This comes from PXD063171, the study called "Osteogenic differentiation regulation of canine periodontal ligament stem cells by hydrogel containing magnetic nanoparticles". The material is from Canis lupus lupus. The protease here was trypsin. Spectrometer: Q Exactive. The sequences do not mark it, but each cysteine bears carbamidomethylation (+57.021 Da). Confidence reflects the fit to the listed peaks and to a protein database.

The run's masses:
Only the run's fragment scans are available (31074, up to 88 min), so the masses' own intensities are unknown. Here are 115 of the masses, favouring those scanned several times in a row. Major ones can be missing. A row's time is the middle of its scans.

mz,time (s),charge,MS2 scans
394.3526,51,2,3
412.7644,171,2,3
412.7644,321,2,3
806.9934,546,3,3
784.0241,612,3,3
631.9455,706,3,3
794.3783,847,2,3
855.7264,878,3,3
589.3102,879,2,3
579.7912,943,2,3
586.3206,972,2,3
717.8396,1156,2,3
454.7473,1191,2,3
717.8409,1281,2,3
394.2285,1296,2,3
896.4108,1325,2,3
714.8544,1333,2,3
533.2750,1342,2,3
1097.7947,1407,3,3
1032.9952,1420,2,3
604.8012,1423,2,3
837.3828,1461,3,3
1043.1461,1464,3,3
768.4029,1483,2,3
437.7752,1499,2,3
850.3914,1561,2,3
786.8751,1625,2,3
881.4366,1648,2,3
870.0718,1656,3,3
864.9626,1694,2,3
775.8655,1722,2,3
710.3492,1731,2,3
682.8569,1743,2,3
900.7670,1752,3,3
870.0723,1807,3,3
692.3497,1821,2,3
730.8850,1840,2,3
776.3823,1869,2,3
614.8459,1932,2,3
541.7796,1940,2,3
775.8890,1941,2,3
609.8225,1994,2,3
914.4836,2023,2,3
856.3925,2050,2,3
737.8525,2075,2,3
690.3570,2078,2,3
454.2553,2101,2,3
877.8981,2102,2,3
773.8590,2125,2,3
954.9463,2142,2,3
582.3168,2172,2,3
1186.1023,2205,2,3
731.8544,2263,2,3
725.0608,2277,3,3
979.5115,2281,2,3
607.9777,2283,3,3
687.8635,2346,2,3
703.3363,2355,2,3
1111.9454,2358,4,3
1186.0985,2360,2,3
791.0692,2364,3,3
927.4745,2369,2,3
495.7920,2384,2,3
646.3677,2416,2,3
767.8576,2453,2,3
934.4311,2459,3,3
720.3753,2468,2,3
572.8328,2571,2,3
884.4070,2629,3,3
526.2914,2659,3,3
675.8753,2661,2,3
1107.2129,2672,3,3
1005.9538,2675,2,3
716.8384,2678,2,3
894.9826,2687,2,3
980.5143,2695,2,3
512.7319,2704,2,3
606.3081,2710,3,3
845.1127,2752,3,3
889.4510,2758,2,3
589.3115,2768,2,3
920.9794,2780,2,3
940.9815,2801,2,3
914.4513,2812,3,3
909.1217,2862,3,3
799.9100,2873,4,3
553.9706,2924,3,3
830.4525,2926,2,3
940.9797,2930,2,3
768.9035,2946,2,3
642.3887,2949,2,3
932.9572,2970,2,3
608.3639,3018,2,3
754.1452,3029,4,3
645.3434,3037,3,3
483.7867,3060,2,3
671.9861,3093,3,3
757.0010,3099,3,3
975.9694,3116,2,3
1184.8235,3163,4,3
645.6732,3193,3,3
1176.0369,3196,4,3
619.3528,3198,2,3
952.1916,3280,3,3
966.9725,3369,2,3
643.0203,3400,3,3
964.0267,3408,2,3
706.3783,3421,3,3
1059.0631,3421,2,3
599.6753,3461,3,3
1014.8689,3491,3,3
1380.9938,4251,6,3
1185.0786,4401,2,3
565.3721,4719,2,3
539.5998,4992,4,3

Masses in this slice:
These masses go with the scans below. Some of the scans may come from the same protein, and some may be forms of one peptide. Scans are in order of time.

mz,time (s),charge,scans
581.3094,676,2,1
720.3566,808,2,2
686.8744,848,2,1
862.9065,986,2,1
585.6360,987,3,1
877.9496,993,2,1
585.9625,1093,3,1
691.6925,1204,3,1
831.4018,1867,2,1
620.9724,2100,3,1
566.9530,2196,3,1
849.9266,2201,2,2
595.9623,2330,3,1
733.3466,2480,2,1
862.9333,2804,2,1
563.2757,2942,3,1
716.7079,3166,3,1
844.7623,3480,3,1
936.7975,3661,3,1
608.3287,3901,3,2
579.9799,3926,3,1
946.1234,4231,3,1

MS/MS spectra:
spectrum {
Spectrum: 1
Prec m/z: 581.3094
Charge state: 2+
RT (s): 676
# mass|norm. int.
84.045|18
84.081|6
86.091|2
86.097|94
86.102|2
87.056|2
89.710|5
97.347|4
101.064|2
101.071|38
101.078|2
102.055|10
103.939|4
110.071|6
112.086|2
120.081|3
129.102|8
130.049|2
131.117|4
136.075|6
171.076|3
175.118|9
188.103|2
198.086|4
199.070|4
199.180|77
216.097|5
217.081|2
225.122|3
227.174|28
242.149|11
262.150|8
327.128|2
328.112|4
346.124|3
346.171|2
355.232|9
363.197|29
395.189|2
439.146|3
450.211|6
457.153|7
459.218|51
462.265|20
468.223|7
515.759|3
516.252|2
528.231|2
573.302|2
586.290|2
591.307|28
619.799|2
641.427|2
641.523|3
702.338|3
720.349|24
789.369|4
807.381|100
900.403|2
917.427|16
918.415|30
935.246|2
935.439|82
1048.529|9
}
Ranking:
1) LLQSEEVTSR [99%]
Source protein: Cytoskeleton associated protein 4 (A0A8C0QFJ2)
Fragment assignments:
ion	m/z
E-H2O immonium	84.045
L/I immonium	86.097
Q immonium	101.071
E immonium	102.055
R-NH3 immonium	112.086
y1	175.118
internal QS-CO	188.103
internal QS-H2O	198.086
internal SE-H2O	199.070
a2	199.180
internal QS	216.097
internal SE	217.081
b2	227.174
internal LQ	242.149
y2	262.150
internal SEE-H2O	328.112
internal SEE	346.124
y3-NH3	346.171
b3	355.232
y3	363.197
y7-H2O^2	395.189
y8-H2O^2	459.218
y4	462.265
y8^2	468.223
y9-H2O^2	515.759
y9-NH3^2	516.252
y5-H2O	573.302
y5	591.307
y6-H2O	702.338
y6	720.349
y7-H2O	789.369
y7	807.381
y8-H2O	917.427
y8-NH3	918.415
y8	935.439
y9	1048.529

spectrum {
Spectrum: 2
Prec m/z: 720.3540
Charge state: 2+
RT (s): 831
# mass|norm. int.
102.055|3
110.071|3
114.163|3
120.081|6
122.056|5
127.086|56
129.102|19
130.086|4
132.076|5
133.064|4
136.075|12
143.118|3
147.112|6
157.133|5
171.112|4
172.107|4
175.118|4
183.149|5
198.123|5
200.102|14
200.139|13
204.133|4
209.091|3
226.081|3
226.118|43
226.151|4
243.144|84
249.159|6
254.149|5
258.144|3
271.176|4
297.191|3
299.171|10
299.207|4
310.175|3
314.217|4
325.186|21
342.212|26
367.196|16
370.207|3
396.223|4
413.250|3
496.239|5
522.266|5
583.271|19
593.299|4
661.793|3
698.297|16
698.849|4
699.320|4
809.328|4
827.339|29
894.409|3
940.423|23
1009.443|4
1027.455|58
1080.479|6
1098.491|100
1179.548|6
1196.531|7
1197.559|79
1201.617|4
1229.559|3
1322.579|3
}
Ranking:
1) AK[Carbamyl]VASLEDSEGYK [90%]
Source protein: Cytoskeleton associated protein 4 (A0A8C0QFJ2)
Fragment assignments:
ion	m/z
E immonium	102.055
y1-H2O	129.102
y1-NH3	130.086
Y immonium	136.075
internal VA-CO	143.118
y1	147.112
internal VA	171.112
b2-NH3	226.118
b2	243.144
internal VAS	258.144
internal K[Carbamyl]V	271.176
y2	310.175
a3	314.217
b3-NH3	325.186
b3	342.212
y3	367.196
b4-NH3	396.223
b4	413.250
y4	496.239
y5	583.271
y6	698.297
y7-H2O	809.328
y7	827.339
y8	940.423
y9-H2O	1009.443
y9	1027.455
y10-H2O	1080.479
y10	1098.491
y11-H2O	1179.548
y11	1197.559

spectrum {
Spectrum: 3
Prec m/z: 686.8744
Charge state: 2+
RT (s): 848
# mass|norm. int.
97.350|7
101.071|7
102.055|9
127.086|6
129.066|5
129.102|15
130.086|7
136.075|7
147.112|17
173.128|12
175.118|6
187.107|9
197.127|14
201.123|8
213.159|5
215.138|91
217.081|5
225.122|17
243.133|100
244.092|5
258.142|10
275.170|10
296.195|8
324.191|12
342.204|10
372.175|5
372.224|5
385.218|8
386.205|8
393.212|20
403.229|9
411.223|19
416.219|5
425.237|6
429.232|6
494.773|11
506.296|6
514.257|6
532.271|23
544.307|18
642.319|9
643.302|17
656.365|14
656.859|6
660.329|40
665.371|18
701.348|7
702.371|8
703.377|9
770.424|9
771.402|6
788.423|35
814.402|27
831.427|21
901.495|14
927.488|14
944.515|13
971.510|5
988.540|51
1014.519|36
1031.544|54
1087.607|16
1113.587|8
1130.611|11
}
Ranking:
1) ELVSLK[Carbamyl]QEQQK [90%]
Source protein: Cytoskeleton associated protein 4 (A0A8C0QFJ2)
Fragment assignments:
ion	m/z
Q immonium	101.071
a1	102.055
y1-H2O	129.102
y1-NH3	130.086
y1	147.112
internal SL-CO	173.128
internal VS	187.107
internal SL	201.123
internal LV	213.159
a2	215.138
b2-H2O	225.122
b2	243.133
y2-NH3	258.142
y2	275.170
b3-H2O	324.191
b3	342.204
internal SLK[Carbamyl]	372.224
y3-H2O	385.218
y3-NH3	386.205
y3	403.229
b4-H2O	411.223
y6^2	416.219
b4	429.232
y4-H2O	514.257
y4	532.271
y5-H2O	642.319
y5-NH3	643.302
y5	660.329
y6-NH3	814.402
y6	831.427
y7-NH3	927.488
y7	944.515
y8-NH3	1014.519
y8	1031.544
y9-NH3	1113.587
y9	1130.611

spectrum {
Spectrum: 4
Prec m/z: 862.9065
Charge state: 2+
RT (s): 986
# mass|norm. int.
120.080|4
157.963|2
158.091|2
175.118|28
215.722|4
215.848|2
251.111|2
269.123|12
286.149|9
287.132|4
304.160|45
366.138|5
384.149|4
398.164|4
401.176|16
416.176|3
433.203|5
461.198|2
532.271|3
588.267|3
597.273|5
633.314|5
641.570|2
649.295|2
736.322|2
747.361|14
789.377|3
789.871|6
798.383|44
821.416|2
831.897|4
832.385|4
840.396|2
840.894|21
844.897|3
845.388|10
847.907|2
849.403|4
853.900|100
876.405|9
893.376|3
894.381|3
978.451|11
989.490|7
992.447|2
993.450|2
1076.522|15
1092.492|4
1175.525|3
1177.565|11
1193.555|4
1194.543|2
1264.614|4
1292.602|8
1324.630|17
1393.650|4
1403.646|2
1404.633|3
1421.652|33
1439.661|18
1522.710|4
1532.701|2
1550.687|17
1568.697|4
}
Ranking:
1) ERDFTSLENTVEER [99%]
Source protein: Cytoskeleton associated protein 4 (A0A8C0QFJ2)
Fragment assignments:
ion	m/z
F immonium	120.080
y1-NH3	158.091
y1	175.118
b2-NH3	269.123
b2	286.149
y2-NH3	287.132
y2	304.160
b3-NH3	384.149
b3	401.176
y3-NH3	416.176
y3	433.203
y4	532.271
b10-H2O^2	588.267
b10^2	597.273
y5	633.314
b5	649.295
b6	736.322
y6	747.361
y13-H2O^2	789.377
y13-NH3^2	789.871
y13^2	798.383
a7	821.416
b7-NH3	832.385
b7	849.403
p-H2O^2	853.900
y7	876.405
b8	978.451
y8	989.490
y9	1076.522
b9	1092.492
b10-H2O	1175.525
y10	1177.565
b10	1193.555
a11	1264.614
b11	1292.602
y11	1324.630
a12	1393.650
b12-H2O	1403.646
b12-NH3	1404.633
b12	1421.652
y12	1439.661
b13	1550.687

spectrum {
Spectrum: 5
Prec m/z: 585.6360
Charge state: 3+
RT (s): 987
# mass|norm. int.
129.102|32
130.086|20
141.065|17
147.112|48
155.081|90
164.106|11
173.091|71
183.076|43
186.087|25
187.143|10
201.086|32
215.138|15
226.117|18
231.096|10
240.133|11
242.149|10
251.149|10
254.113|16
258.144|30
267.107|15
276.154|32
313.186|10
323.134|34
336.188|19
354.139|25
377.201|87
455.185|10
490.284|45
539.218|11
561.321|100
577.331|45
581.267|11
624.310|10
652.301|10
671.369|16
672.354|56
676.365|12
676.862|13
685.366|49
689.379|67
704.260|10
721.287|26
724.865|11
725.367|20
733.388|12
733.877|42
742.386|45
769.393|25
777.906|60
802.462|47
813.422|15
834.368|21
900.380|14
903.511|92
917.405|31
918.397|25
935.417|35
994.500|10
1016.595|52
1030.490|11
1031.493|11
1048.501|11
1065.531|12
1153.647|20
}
Ranking:
1) EAANSEHLTLQALTEK [99%]
Source protein: Cytoskeleton associated protein 4 (A0A8C0QFJ2)
Fragment assignments:
ion	m/z
y1-H2O	129.102
y1-NH3	130.086
y1	147.112
a2	173.091
b2-H2O	183.076
internal AN	186.087
internal LT-CO	187.143
b2	201.086
internal LT	215.138
internal TE	231.096
internal LQ	242.149
internal HL	251.149
b3-H2O	254.113
y2-H2O	258.144
internal EH	267.107
y2	276.154
internal LQA	313.186
y6-H2O^2	336.188
internal SEH	354.139
y3	377.201
b5-H2O	455.185
y4	490.284
y5	561.321
y10^2	577.331
y6-H2O	671.369
y6-NH3	672.354
y12-H2O^2	676.365
y12-H2O^2+i	676.862
y12^2	685.366
y6	689.379
b7-H2O	721.287
y13-H2O^2	733.388
y13-NH3^2	733.877
y13^2	742.386
y14-NH3^2	769.393
y14^2	777.906
y7	802.462
y15^2	813.422
b8-H2O	834.368
y8	903.511
b9-H2O	935.417
y9	1016.595
b10-H2O	1048.501
y10	1153.647

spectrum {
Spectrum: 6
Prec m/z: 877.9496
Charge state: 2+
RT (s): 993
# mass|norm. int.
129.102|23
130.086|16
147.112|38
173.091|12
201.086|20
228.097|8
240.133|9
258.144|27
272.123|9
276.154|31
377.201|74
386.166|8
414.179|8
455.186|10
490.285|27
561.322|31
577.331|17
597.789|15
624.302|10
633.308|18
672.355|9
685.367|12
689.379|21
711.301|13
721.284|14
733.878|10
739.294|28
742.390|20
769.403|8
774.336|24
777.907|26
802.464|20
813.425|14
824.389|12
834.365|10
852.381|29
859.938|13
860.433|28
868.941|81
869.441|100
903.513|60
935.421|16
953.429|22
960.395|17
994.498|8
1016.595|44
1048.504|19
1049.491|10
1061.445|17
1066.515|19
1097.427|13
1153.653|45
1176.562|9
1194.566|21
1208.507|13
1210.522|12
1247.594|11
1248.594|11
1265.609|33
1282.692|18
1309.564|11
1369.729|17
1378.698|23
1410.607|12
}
The same neutral mass as scan 5, at another charge and at about the same time. Recurring here: that scan's y8, y9, y10, y10^2, y12^2, y13^2, y14^2 and y15^2.
Ranking:
1) EAANSEHLTLQALTEK [99%]
Source protein: Cytoskeleton associated protein 4 (A0A8C0QFJ2)
Fragment assignments:
ion	m/z
y1-H2O	129.102
y1-NH3	130.086
y1	147.112
a2	173.091
b2	201.086
y2-H2O	258.144
b3	272.123
y2	276.154
y3	377.201
b4	386.166
b5-H2O	455.186
y4	490.285
y5	561.322
y10^2	577.331
b11^2	597.789
b12-H2O^2	624.302
b12^2	633.308
y6-NH3	672.355
y12^2	685.367
y6	689.379
a7	711.301
b7-H2O	721.284
y13-NH3^2	733.878
b7	739.294
y13^2	742.390
y14^2	777.907
y7	802.464
y15^2	813.425
a8	824.389
b8-H2O	834.365
b8	852.381
p-H2O^2	868.941
p-NH3^2	869.441
y8	903.513
b9-H2O	935.421
b9	953.429
y9	1016.595
b10-H2O	1048.504
b10-NH3	1049.491
b10	1066.515
y10	1153.653
b11-H2O	1176.562
b11	1194.566
b12-H2O	1247.594
b12-H2O+i	1248.594
b12	1265.609
y11	1282.692
y12	1369.729
b13	1378.698

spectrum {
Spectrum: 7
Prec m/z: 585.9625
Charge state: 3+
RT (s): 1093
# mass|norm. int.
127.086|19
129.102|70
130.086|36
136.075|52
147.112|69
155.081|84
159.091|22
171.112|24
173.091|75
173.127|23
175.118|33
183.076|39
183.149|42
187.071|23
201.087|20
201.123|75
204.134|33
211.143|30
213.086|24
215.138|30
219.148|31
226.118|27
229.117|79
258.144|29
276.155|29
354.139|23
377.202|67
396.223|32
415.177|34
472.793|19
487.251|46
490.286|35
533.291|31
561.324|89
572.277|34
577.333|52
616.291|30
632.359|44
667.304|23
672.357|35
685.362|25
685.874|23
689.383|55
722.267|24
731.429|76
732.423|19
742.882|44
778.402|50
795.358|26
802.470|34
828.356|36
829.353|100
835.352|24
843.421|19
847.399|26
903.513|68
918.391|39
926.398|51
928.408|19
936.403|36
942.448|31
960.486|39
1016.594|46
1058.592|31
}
Compared with scan 5, this peptide measures about 0.98 Da heavier. Recurring here: scan 5's y4, y5, y6, y7, y8, y9, y10^2 and y12^2. Shifted by that mass, divided by the ion's charge: scan 5's y13^2 to 742.882, y14^2 to 778.402.
Ranking:
1) EAAN[Deamidated]SEHLTLQALTEK [98%]
Source protein: Cytoskeleton associated protein 4 (A0A8C0QFJ2)
Fragment assignments:
ion	m/z
y1-H2O	129.102
y1-NH3	130.086
y1	147.112
a2	173.091
b2-H2O	183.076
b2	201.087
y2-H2O	258.144
y2	276.155
internal SEH	354.139
y3	377.202
y4	490.286
y5	561.324
y10^2	577.333
y6-NH3	672.357
y12^2	685.362
y6	689.383
b7-H2O	722.267
y13^2	742.882
y14^2	778.402
y7	802.470
b8-H2O	835.352
y8	903.513
b9-H2O	936.403
y9	1016.594

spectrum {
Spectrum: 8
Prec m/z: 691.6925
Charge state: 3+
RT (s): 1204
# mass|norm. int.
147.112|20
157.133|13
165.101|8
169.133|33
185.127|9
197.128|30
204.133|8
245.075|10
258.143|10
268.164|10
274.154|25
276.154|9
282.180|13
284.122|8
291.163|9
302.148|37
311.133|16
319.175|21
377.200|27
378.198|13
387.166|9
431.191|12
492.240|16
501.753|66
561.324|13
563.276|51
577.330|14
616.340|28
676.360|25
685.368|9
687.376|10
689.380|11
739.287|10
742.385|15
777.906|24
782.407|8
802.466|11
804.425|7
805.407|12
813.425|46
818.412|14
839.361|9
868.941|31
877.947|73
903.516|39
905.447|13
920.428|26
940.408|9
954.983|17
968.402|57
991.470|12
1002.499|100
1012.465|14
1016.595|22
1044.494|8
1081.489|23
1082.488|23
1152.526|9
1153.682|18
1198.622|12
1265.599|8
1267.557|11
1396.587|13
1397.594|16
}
Against scan 5, the neutral mass is about 318.17 Da heavier. Recurring here: that scan's y7, y8, y9, y10^2, y12^2, y13^2, y14^2 and y15^2.
Ranking:
1) FK[Carbamyl]EAANSEHLTLQALTEK [90%]
Source protein: Cytoskeleton associated protein 4 (A0A8C0QFJ2)
Fragment assignments:
ion	m/z
y1	147.112
internal AL-CO	157.133
internal AL	185.127
y2-H2O	258.143
y2	276.154
b2-NH3	302.148
b2	319.175
y3	377.200
b3-NH3	431.191
y5	561.324
y10^2	577.330
y12-H2O^2	676.360
y12^2	685.368
y6	689.380
y13^2	742.385
y14^2	777.906
y7	802.466
y15-H2O^2	804.425
y15^2	813.425
y16-H2O^2	868.941
y16^2	877.947
y8	903.516
y9	1016.595

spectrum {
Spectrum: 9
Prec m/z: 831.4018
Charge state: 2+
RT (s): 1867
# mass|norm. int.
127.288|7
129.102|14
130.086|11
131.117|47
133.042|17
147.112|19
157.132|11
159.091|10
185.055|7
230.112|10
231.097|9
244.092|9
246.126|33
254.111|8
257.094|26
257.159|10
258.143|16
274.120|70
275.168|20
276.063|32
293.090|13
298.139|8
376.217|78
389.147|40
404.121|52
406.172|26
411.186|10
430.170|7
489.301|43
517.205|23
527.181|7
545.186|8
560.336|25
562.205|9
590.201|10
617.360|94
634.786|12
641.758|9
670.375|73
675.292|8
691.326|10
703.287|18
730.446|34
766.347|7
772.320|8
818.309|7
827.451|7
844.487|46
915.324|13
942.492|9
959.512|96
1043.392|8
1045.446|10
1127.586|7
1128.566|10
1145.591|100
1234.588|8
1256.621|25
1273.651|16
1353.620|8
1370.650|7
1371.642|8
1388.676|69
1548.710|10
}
Ranking:
1) ICDQWDNLGALTQK [99%]
Source protein: Actinin alpha 1 (ACTN1, A0A8C0SG02)
Fragment assignments:
ion	m/z
y1-H2O	129.102
y1-NH3	130.086
C(cam) immonium	133.042
y1	147.112
W immonium	159.091
internal TQ	230.112
internal DQ	244.092
a2	246.126
y2-H2O	257.159
y2-NH3	258.143
b2	274.120
y2	275.168
internal CD	276.063
y3	376.217
b3	389.147
internal CDQ	404.121
internal DQW	430.170
y4	489.301
b4	517.205
y5	560.336
internal CDQW	590.201
y6	617.360
a5	675.292
b5	703.287
y7	730.446
y13-NH3^2	766.347
b6	818.309
y8-NH3	827.451
y8	844.487
b7-NH3	915.324
y9-NH3	942.492
y9	959.512
b8	1045.446
y10-H2O	1127.586
y10-NH3	1128.566
y10	1145.591
y11-NH3	1256.621
y11	1273.651
y12-H2O	1370.650
y12-NH3	1371.642
y12	1388.676
y13	1548.710

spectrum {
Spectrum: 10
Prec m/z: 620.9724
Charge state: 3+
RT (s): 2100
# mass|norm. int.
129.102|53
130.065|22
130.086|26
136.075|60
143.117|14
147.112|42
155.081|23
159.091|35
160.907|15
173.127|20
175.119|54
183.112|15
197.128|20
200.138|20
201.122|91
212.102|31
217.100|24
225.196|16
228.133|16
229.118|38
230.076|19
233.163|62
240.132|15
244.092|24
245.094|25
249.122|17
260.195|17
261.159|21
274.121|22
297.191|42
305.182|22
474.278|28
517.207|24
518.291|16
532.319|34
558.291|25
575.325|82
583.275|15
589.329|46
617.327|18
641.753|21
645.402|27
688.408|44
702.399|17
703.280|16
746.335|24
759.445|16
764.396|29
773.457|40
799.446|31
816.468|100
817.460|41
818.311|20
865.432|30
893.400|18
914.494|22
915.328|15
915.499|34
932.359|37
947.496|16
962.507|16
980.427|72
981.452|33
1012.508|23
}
Against scan 9, this peptide measures about 199.11 Da heavier. Shared peaks include that scan's b2, b4, b5 and b6. Moved by the same mass: that scan's y2 to 474.278 (y3 here), y3 to 575.325 (y4 here), y4 to 688.408 (y5 here), y5 to 759.445 (y6 here), y6 to 816.468 (y7 here).
Ranking:
1) ICDQWDNLGALTQK[Carbamyl]R [90%]
Source protein: Actinin alpha 1 (ACTN1, A0A8C0SG02)
Fragment assignments:
ion	m/z
W immonium	159.091
y1	175.119
b2	274.121
y3	474.278
b4	517.207
y4	575.325
y14^3	583.275
y5	688.408
b5	703.280
y6	759.445
y7-NH3	799.446
y7	816.468
b6	818.311
b7-NH3	915.328
b7	932.359

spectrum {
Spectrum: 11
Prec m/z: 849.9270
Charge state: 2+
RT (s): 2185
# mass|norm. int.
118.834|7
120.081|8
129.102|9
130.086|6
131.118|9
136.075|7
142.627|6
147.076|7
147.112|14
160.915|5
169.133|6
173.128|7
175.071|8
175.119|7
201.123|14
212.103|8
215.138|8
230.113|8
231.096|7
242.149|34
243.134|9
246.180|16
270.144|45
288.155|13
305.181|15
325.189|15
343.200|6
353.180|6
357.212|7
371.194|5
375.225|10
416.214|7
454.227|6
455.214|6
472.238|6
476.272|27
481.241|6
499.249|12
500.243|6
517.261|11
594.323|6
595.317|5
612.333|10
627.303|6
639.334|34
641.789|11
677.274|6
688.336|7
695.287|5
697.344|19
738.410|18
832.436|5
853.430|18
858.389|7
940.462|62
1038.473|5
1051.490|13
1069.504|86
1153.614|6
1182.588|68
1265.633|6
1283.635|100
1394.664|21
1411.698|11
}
Ranking:
1) SSLQTLESDVYTEVK [99%]
Source protein: Cytoskeleton associated protein 4 (A0A8C0QFJ2)
Fragment assignments:
ion	m/z
y1-H2O	129.102
y1-NH3	130.086
Y immonium	136.075
a2	147.076
y1	147.112
internal SL-CO	173.128
b2	175.071
internal SL	201.123
internal QT-H2O	212.103
internal TL	215.138
internal QT	230.113
internal TE	231.096
internal LQ	242.149
internal LE	243.134
y2	246.180
b3-H2O	270.144
b3	288.155
internal LQT-H2O	325.189
internal LQT	343.200
y3-H2O	357.212
y3	375.225
b4	416.214
internal QTLE	472.238
y4	476.272
b5-H2O	499.249
b5	517.261
b6-H2O	612.333
y5	639.334
y12-H2O^2	697.344
y6	738.410
y7	853.430
y8	940.462
y9-H2O	1051.490
y9	1069.504
y10	1182.588
y11-H2O	1265.633
y11	1283.635
y12-NH3	1394.664
y12	1411.698

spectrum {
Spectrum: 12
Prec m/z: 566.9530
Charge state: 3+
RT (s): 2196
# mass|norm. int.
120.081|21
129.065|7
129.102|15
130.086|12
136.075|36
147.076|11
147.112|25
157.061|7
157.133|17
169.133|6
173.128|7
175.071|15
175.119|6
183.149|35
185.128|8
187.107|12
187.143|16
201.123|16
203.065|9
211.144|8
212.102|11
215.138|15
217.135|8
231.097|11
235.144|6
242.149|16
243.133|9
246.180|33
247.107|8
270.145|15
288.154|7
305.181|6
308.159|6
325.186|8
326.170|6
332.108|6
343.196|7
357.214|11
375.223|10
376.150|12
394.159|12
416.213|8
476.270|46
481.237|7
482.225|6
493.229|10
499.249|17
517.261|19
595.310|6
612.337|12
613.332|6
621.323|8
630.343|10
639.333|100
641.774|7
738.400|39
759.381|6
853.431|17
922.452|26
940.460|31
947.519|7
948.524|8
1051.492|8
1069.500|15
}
The same neutral mass as scan 11, at another charge and at about the same time. The peaks in common include scan 11's y2, y3, y4, y5, y6, y7, y8 and y9.
Ranking:
1) SSLQTLESDVYTEVK [99%]
Source protein: Cytoskeleton associated protein 4 (A0A8C0QFJ2)
Fragment assignments:
ion	m/z
y1-H2O	129.102
y1-NH3	130.086
Y immonium	136.075
a2	147.076
y1	147.112
b2-H2O	157.061
internal SL-CO	173.128
b2	175.071
internal TL-CO	187.143
internal SL	201.123
internal SD	203.065
internal TL	215.138
internal TE	231.097
internal LQ	242.149
internal LE	243.133
y2	246.180
b3-H2O	270.145
b3	288.154
internal LQT-H2O	325.186
internal ESD	332.108
internal LQT	343.196
y3-H2O	357.214
y3	375.223
internal YTE-H2O	376.150
internal YTE	394.159
b4	416.213
y4	476.270
internal VYTE	493.229
b5-H2O	499.249
b5	517.261
b6-H2O	612.337
y5-H2O	621.323
b6	630.343
y5	639.333
y6	738.400
b7	759.381
y7	853.431
y8-H2O	922.452
y8	940.460
y9-H2O	1051.492
y9	1069.500

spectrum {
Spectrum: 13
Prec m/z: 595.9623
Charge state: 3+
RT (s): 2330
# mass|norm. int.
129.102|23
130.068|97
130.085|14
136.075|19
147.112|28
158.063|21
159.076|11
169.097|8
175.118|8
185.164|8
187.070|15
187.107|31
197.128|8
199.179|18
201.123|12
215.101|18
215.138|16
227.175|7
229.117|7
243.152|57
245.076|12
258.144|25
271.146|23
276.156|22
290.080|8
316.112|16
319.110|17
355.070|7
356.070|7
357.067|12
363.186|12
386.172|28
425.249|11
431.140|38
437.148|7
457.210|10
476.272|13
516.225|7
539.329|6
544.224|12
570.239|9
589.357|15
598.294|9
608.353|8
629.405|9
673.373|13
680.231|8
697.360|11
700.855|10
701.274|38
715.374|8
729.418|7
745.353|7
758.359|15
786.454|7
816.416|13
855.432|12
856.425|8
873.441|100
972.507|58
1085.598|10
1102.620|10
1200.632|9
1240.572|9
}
Ranking:
1) [Delta:H(2)C(2)]-MLDAEDIVGTARPDEK [90%]
Source protein: Actinin alpha 1 (ACTN1, A0A8C0SG02)
Fragment assignments:
ion	m/z
y1-H2O	129.102
a1	130.068
y1-NH3	130.085
y1	147.112
b1	158.063
internal GT	159.076
internal DA	187.070
internal LD-CO	201.123
internal LD	229.117
a2	243.152
internal ED	245.076
y2-H2O	258.144
b2	271.146
y2	276.156
internal DAE	316.112
b3	386.172
internal DAED	431.140
b4	457.210
y6-H2O	697.360
y13^2	700.855
b6	701.274
y6	715.374
y14^2	758.359
y7	816.416
y8-H2O	855.432
y8-NH3	856.425
y8	873.441
y9	972.507
y10	1085.598
y11	1200.632

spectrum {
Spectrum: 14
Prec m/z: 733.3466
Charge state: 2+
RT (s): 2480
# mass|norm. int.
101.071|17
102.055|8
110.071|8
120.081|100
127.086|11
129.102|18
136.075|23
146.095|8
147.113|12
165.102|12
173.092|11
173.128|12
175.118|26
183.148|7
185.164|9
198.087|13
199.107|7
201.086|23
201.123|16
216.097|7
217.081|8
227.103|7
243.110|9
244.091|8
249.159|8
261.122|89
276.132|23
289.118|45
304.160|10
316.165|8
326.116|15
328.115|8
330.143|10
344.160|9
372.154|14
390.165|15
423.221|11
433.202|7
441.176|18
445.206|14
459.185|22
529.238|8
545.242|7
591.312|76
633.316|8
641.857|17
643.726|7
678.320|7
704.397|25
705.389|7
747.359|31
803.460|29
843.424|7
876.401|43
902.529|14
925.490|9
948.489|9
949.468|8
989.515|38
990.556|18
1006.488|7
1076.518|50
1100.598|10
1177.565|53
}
Relative to scan 4, the neutral mass is about 259.12 Da lighter. Shared peaks include scan 4's y1, y2, y3, y5, y6, y7, y9 and y10. Shifted by that mass: that scan's b5 to 390.165 (b3 here).
Ranking:
1) [Delta:H(2)C(2)]-DFTSLENTVEER [80%]
Source protein: Cytoskeleton associated protein 4 (A0A8C0QFJ2), if the peptide is right
Fragment assignments:
ion	m/z
E immonium	102.055
F immonium	120.081
internal SL-CO	173.128
y1	175.118
internal NT-H2O	198.087
internal SL	201.123
internal NT	216.097
internal EN	244.091
a2	261.122
b2	289.118
y2	304.160
b3-H2O	372.154
b3	390.165
y3	433.202
b4-H2O	459.185
y5	633.316
y6	747.359
y7	876.401
y9	1076.518
y10	1177.565

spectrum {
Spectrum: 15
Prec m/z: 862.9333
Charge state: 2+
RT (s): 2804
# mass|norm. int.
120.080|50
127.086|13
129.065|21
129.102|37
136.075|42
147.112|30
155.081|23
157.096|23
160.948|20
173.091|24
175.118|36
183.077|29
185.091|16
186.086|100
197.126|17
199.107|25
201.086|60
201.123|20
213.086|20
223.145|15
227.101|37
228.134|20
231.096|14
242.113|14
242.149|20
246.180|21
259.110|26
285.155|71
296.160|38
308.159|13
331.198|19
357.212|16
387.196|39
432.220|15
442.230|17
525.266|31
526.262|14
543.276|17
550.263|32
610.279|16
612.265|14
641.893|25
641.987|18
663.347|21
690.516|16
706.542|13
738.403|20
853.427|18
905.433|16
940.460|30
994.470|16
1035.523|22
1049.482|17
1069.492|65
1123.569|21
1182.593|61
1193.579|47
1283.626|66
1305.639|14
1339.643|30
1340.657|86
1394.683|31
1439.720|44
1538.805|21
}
Against scan 11, the neutral mass is about 26.01 Da heavier. Recurring here: that scan's y1, y2, y6, y7, y8, y9, y10 and y11. Moved by the same mass: scan 11's b2 to 201.086, b4 to 442.230, b5 to 543.276.
Ranking:
1) [Delta:H(2)C(2)]-SSLQTLESDVYTEVK [85%]
Source protein: Cytoskeleton associated protein 4 (A0A8C0QFJ2)
Fragment assignments:
ion	m/z
y1-H2O	129.102
Y immonium	136.075
y1	147.112
a2	173.091
b2-H2O	183.077
b2	201.086
y2	246.180
b3-H2O	296.160
y3-H2O	357.212
b4	442.230
b5-H2O	525.266
b5	543.276
y6	738.403
y7	853.427
y8	940.460
y9	1069.492
y10	1182.593
y11	1283.626
y12-NH3	1394.683

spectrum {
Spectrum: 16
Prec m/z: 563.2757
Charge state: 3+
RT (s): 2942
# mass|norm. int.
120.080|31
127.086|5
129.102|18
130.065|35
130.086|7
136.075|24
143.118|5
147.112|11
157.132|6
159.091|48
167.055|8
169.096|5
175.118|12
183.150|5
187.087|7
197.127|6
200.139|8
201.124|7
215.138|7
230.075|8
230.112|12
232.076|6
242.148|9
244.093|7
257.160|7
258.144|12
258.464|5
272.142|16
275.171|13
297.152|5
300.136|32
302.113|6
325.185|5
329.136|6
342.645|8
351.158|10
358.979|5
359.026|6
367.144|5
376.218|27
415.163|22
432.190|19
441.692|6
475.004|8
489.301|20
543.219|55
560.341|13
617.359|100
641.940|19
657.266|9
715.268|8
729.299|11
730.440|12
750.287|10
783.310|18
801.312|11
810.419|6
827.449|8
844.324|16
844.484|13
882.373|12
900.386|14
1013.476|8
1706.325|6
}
Relative to scan 9, the neutral mass is about 26.02 Da heavier. The peaks in common include that scan's y1, y2, y3, y4, y5, y6, y7 and y8. Shifted by that mass: that scan's b2 to 300.136, b3 to 415.163, b4 to 543.219, b5 to 729.299, b6 to 844.324.
Ranking:
1) [Delta:H(2)C(2)]-ICDQWDNLGALTQK [90%]
Source protein: Actinin alpha 1 (ACTN1, A0A8C0SG02)
Fragment assignments:
ion	m/z
y1-H2O	129.102
y1-NH3	130.086
y1	147.112
W immonium	159.091
internal LT-H2O	197.127
internal LT	215.138
internal DN	230.075
internal TQ	230.112
internal LGA	242.148
internal DQ	244.093
y2-H2O	257.160
y2-NH3	258.144
a2	272.142
y2	275.171
b2	300.136
internal WD	302.113
y3	376.218
b3	415.163
y4	489.301
b4	543.219
y5	560.341
y6	617.359
b5	729.299
y7	730.440
y8-NH3	827.449
b6	844.324
y8	844.484

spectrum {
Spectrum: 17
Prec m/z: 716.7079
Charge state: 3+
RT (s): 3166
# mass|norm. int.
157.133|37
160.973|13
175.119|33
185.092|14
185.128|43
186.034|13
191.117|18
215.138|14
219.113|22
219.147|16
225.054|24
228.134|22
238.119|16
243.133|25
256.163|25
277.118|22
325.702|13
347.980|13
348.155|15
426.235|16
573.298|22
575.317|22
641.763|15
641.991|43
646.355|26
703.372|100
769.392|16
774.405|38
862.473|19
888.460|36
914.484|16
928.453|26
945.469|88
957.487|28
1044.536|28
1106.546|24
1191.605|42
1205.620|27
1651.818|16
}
Ranking:
1) ALAFEPSAGIFVGNAGATGLER [99%]
Source protein: Collagen alpha-1(XV) chain (TGFBR1, A0A8C0T3P2)
Fragment assignments:
ion	m/z
a2	157.133
y1	175.119
internal PS	185.092
b2	185.128
internal AF-CO	191.117
internal LE-CO	215.138
internal AF	219.113
internal LE	243.133
b3	256.163
internal FE	277.118
internal AFE	348.155
internal PSAGI	426.235
internal PSAGIF	573.298
y5	575.317
y6	646.355
y7	703.372
b8-H2O	769.392
y8	774.405
y9	888.460
y10-NH3	928.453
y10	945.469
b10	957.487
y11	1044.536
y12	1191.605

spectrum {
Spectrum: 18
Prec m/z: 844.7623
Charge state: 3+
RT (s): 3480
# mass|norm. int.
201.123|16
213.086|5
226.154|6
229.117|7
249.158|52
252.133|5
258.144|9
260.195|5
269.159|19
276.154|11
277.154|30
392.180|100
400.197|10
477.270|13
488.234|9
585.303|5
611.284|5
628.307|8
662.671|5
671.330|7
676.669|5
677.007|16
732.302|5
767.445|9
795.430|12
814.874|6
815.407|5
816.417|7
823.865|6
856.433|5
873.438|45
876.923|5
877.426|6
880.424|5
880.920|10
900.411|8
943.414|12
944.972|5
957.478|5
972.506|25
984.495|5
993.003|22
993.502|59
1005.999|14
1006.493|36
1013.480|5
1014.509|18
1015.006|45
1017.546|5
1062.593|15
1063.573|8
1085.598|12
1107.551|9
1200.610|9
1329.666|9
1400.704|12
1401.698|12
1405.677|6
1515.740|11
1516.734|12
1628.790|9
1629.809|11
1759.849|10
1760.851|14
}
Against scan 13, this peptide measures about 746.40 Da heavier. Recurring here: scan 13's y2, y7, y8, y9, y10 and y11. Moved by the same mass: scan 13's b2 to 1017.546 (b8 here).
Ranking:
1) YLDIPK[Carbamyl]MLDAEDIVGTARPDEK [85%]
Source protein: Actinin alpha 1 (ACTN1, A0A8C0SG02)
Fragment assignments:
ion	m/z
internal LD-CO	201.123
internal PD	213.086
internal LD	229.117
a2	249.158
y2-H2O	258.144
internal PK[Carbamyl]	269.159
y2	276.154
b2	277.154
b3	392.180
y7-NH3^2	400.197
y4	488.234
internal PK[Carbamyl]MLD	628.307
y7	816.417
y8	873.438
y16^2	880.424
y16^2+i	880.920
b17^2	944.972
y17-NH3^2	957.478
y9	972.506
y18-NH3^2	1005.999
y18^2	1014.509
b8	1017.546
y10	1085.598
y11	1200.610
y12	1329.666
y13	1400.704
y13+i	1401.698
y14	1515.740
y14+i	1516.734
y15	1628.790
y16	1759.849
y16+i	1760.851

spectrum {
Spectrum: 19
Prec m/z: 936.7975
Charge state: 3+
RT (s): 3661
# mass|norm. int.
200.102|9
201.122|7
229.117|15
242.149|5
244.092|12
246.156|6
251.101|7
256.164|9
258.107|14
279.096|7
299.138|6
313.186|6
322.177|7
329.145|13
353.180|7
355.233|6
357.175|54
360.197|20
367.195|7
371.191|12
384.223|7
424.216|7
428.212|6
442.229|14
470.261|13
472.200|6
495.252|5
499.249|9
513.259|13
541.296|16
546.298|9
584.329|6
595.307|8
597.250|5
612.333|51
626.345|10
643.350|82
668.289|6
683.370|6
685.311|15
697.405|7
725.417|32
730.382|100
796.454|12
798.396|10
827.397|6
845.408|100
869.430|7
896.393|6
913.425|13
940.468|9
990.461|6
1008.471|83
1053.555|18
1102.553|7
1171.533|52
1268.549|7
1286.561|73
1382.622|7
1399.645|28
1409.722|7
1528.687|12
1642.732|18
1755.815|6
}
Ranking:
1) VEQIAAIAQELNELDYYDSPSVNAR [99%]
Source protein: Actinin alpha 1 (ACTN1, A0A8C0SG02)
Fragment assignments:
ion	m/z
internal AQ	200.102
a2	201.122
b2	229.117
internal QI	242.149
internal NE	244.092
y2	246.156
internal DY-CO	251.101
internal IAA	256.164
internal EQ	258.107
internal DY	279.096
internal QIA	313.186
y6^2	322.177
internal AQE	329.145
internal EQI-H2O	353.180
b3	357.175
y3	360.197
internal EQI	371.191
internal QIAA	384.223
internal EQIA	442.229
b4	470.261
internal NELD	472.200
b5	541.296
y5	546.298
b6-NH3	595.307
b6	612.333
y6	643.350
b7	725.417
y7	730.382
b8	796.454
y8-H2O	827.397
y8	845.408
y9-H2O	990.461
y9	1008.471
b10	1053.555
y10	1171.533
y11-H2O	1268.549
y11	1286.561
y12-NH3	1382.622
y12	1399.645
b13	1409.722
y13	1528.687
y14	1642.732
y15	1755.815

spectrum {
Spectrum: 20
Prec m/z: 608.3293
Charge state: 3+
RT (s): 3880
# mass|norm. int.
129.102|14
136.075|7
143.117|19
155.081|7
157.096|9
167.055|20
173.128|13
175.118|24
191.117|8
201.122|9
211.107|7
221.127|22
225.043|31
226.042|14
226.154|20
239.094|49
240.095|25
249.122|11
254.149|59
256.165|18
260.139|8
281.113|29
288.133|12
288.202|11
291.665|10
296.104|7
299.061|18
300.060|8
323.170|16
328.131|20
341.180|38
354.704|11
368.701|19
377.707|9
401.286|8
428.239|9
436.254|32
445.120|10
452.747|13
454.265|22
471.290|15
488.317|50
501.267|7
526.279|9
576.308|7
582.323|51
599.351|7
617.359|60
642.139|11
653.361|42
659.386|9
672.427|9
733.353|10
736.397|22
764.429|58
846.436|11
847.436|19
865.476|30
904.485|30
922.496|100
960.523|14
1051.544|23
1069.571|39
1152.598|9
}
Ranking:
1) [Delta:H(2)C(2)]-VQSLQATFGTFESILR [90%]
Source protein: Cytoskeleton associated protein 4 (A0A8C0QFJ2)
Fragment assignments:
ion	m/z
internal SL-CO	173.128
y1	175.118
internal SL	201.122
internal TF-CO	221.127
a2	226.154
internal TF	249.122
b2	254.149
y2	288.202
b3-H2O	323.170
b3	341.180
y3	401.286
b4-H2O	436.254
y8-H2O^2	452.747
b4	454.265
y4-NH3	471.290
y4	488.317
y9-H2O^2	526.279
b5	582.323
y5-H2O	599.351
y5	617.359
b6	653.361
b7-H2O	736.397
y6	764.429
y7	865.476
y8-H2O	904.485
y8	922.496
y9	1069.571
y10-H2O	1152.598

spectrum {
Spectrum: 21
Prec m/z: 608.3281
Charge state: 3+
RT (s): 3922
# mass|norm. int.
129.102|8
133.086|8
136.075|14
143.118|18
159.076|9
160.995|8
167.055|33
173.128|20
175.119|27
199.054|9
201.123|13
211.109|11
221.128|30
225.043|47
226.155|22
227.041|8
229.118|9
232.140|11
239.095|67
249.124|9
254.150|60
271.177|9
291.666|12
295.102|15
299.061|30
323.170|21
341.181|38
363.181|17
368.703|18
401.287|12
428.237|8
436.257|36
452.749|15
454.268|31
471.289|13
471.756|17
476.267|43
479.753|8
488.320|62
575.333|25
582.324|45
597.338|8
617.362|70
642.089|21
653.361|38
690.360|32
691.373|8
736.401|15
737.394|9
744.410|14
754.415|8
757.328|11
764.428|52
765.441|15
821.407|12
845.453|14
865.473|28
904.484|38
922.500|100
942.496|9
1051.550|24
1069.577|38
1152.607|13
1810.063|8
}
The same precursor as scan 20. The peaks in common include scan 20's b6, y1, y3, y4, y5, y6, y7 and y8.
Ranking:
1) [Delta:H(2)C(2)]-VQSLQATFGTFESILR [90%]
Source protein: Cytoskeleton associated protein 4 (A0A8C0QFJ2)
Fragment assignments:
ion	m/z
internal GT	159.076
internal SL-CO	173.128
y1	175.119
internal SL	201.123
internal TF-CO	221.128
a2	226.155
internal TF	249.124
b2	254.150
y2-NH3	271.177
b3-H2O	323.170
b3	341.181
y3	401.287
b4-H2O	436.257
y8-H2O^2	452.749
b4	454.268
y4-NH3	471.289
y4	488.320
b5	582.324
y5	617.362
b6	653.361
b7-H2O	736.401
b7	754.415
y6	764.428
y7	865.473
y8-H2O	904.484
y8	922.500
y9-H2O	1051.550
y10-H2O	1152.607

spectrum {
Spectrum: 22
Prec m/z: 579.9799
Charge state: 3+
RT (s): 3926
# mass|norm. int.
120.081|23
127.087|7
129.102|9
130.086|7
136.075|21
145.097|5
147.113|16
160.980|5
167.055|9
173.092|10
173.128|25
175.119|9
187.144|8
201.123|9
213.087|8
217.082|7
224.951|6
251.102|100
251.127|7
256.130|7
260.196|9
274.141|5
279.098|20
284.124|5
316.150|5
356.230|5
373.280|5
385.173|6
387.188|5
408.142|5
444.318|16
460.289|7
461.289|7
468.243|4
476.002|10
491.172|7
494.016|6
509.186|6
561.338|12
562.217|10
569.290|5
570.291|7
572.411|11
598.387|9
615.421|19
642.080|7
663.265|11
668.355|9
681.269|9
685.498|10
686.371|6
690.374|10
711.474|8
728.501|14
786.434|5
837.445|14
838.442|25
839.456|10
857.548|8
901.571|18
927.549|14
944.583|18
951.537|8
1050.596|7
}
Ranking:
1) DYETATLSEIK[Carbamyl]ALLK [90%]
Source protein: Actinin alpha 1 (ACTN1, A0A8C0SG02)
Fragment assignments:
ion	m/z
y1-H2O	129.102
y1-NH3	130.086
Y immonium	136.075
internal TA-CO	145.097
y1	147.113
internal TA	173.092
internal LS-CO	173.128
y3^2	187.144
internal LS	201.123
internal SE	217.082
a2	251.102
internal TAT-H2O	256.130
y2	260.196
internal TAT	274.141
b2	279.098
internal IK[Carbamyl]A	356.230
y3	373.280
b3	408.142
y4	444.318
b4-H2O	491.172
b4	509.186
b5-H2O	562.217
y5-NH3	598.387
y5	615.421
b6-H2O	663.265
b6	681.269
y6-NH3	711.474
y6	728.501
y7	857.548
y8-NH3	927.549
y8	944.583

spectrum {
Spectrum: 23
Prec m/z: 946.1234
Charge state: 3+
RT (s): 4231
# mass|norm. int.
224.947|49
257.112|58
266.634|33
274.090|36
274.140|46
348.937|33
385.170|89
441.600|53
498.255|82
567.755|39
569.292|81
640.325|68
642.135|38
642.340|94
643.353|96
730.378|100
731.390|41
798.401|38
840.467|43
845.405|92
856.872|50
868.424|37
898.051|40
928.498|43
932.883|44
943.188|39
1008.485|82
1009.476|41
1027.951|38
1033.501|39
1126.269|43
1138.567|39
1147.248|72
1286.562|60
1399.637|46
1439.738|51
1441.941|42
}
Ranking:
1) [Formyl]-VEQIAAIAQELNELDYYDSPSVNAR [40%]
Source protein: Actinin alpha 1 (ACTN1, A0A8C0SG02), if the peptide is right
Fragment assignments:
ion	m/z
b2	257.112
b3	385.170
b4	498.255
b5	569.292
b6	640.325
y6	643.353
y7	730.378
y8	845.405
y9	1008.485
y11	1286.562
y12	1399.637

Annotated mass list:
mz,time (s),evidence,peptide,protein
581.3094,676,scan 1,LLQSEEVTSR,Cytoskeleton associated protein 4 (A0A8C0QFJ2)
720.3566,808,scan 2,AK[Carbamyl]VASLEDSEGYK,Cytoskeleton associated protein 4 (A0A8C0QFJ2)
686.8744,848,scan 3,ELVSLK[Carbamyl]QEQQK,Cytoskeleton associated protein 4 (A0A8C0QFJ2)
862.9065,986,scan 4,ERDFTSLENTVEER,Cytoskeleton associated protein 4 (A0A8C0QFJ2)
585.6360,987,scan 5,EAANSEHLTLQALTEK,Cytoskeleton associated protein 4 (A0A8C0QFJ2)
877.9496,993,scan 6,EAANSEHLTLQALTEK,Cytoskeleton associated protein 4 (A0A8C0QFJ2)
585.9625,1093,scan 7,EAAN[Deamidated]SEHLTLQALTEK,Cytoskeleton associated protein 4 (A0A8C0QFJ2)
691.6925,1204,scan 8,FK[Carbamyl]EAANSEHLTLQALTEK,Cytoskeleton associated protein 4 (A0A8C0QFJ2)
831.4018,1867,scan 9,ICDQWDNLGALTQK,ACTN1
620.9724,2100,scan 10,ICDQWDNLGALTQK[Carbamyl]R,ACTN1
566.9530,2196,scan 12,SSLQTLESDVYTEVK,Cytoskeleton associated protein 4 (A0A8C0QFJ2)
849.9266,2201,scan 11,SSLQTLESDVYTEVK,Cytoskeleton associated protein 4 (A0A8C0QFJ2)
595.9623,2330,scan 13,[Delta:H(2)C(2)]-MLDAEDIVGTARPDEK,ACTN1
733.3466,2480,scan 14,[Delta:H(2)C(2)]-DFTSLENTVEER (uncertain),"Cytoskeleton associated protein 4 (A0A8C0QFJ2), if the peptide is right"
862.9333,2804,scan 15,[Delta:H(2)C(2)]-SSLQTLESDVYTEVK,Cytoskeleton associated protein 4 (A0A8C0QFJ2)
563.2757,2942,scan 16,[Delta:H(2)C(2)]-ICDQWDNLGALTQK,ACTN1
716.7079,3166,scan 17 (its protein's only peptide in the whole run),ALAFEPSAGIFVGNAGATGLER,TGFBR1 (rests on one peptide)
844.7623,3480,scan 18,YLDIPK[Carbamyl]MLDAEDIVGTARPDEK,ACTN1
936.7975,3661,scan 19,VEQIAAIAQELNELDYYDSPSVNAR,ACTN1
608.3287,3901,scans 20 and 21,[Delta:H(2)C(2)]-VQSLQATFGTFESILR,Cytoskeleton associated protein 4 (A0A8C0QFJ2)
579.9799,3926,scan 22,DYETATLSEIK[Carbamyl]ALLK,ACTN1
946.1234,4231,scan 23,[Formyl]-VEQIAAIAQELNELDYYDSPSVNAR (only a guess),"ACTN1, if the peptide is right"

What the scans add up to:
- Scans 1, 2, 3, 4, 5, 6, 7, 8, 11, 12, 15, 20 and 21: 8 peptides of Cytoskeleton associated protein 4 (A0A8C0QFJ2). These scans cover residues 157-172, 222-235, 266-278 and 307-360 of its 596 residues. Scan 14 may belong here too.
- Scans 9, 10, 13, 16, 18, 19 and 22: 6 peptides of Actinin alpha 1 (ACTN1, A0A8C0SG02). These scans cover residues 215-236, 421-435, 451-475 and 479-493 of its 914 residues. Scan 23 may belong here too.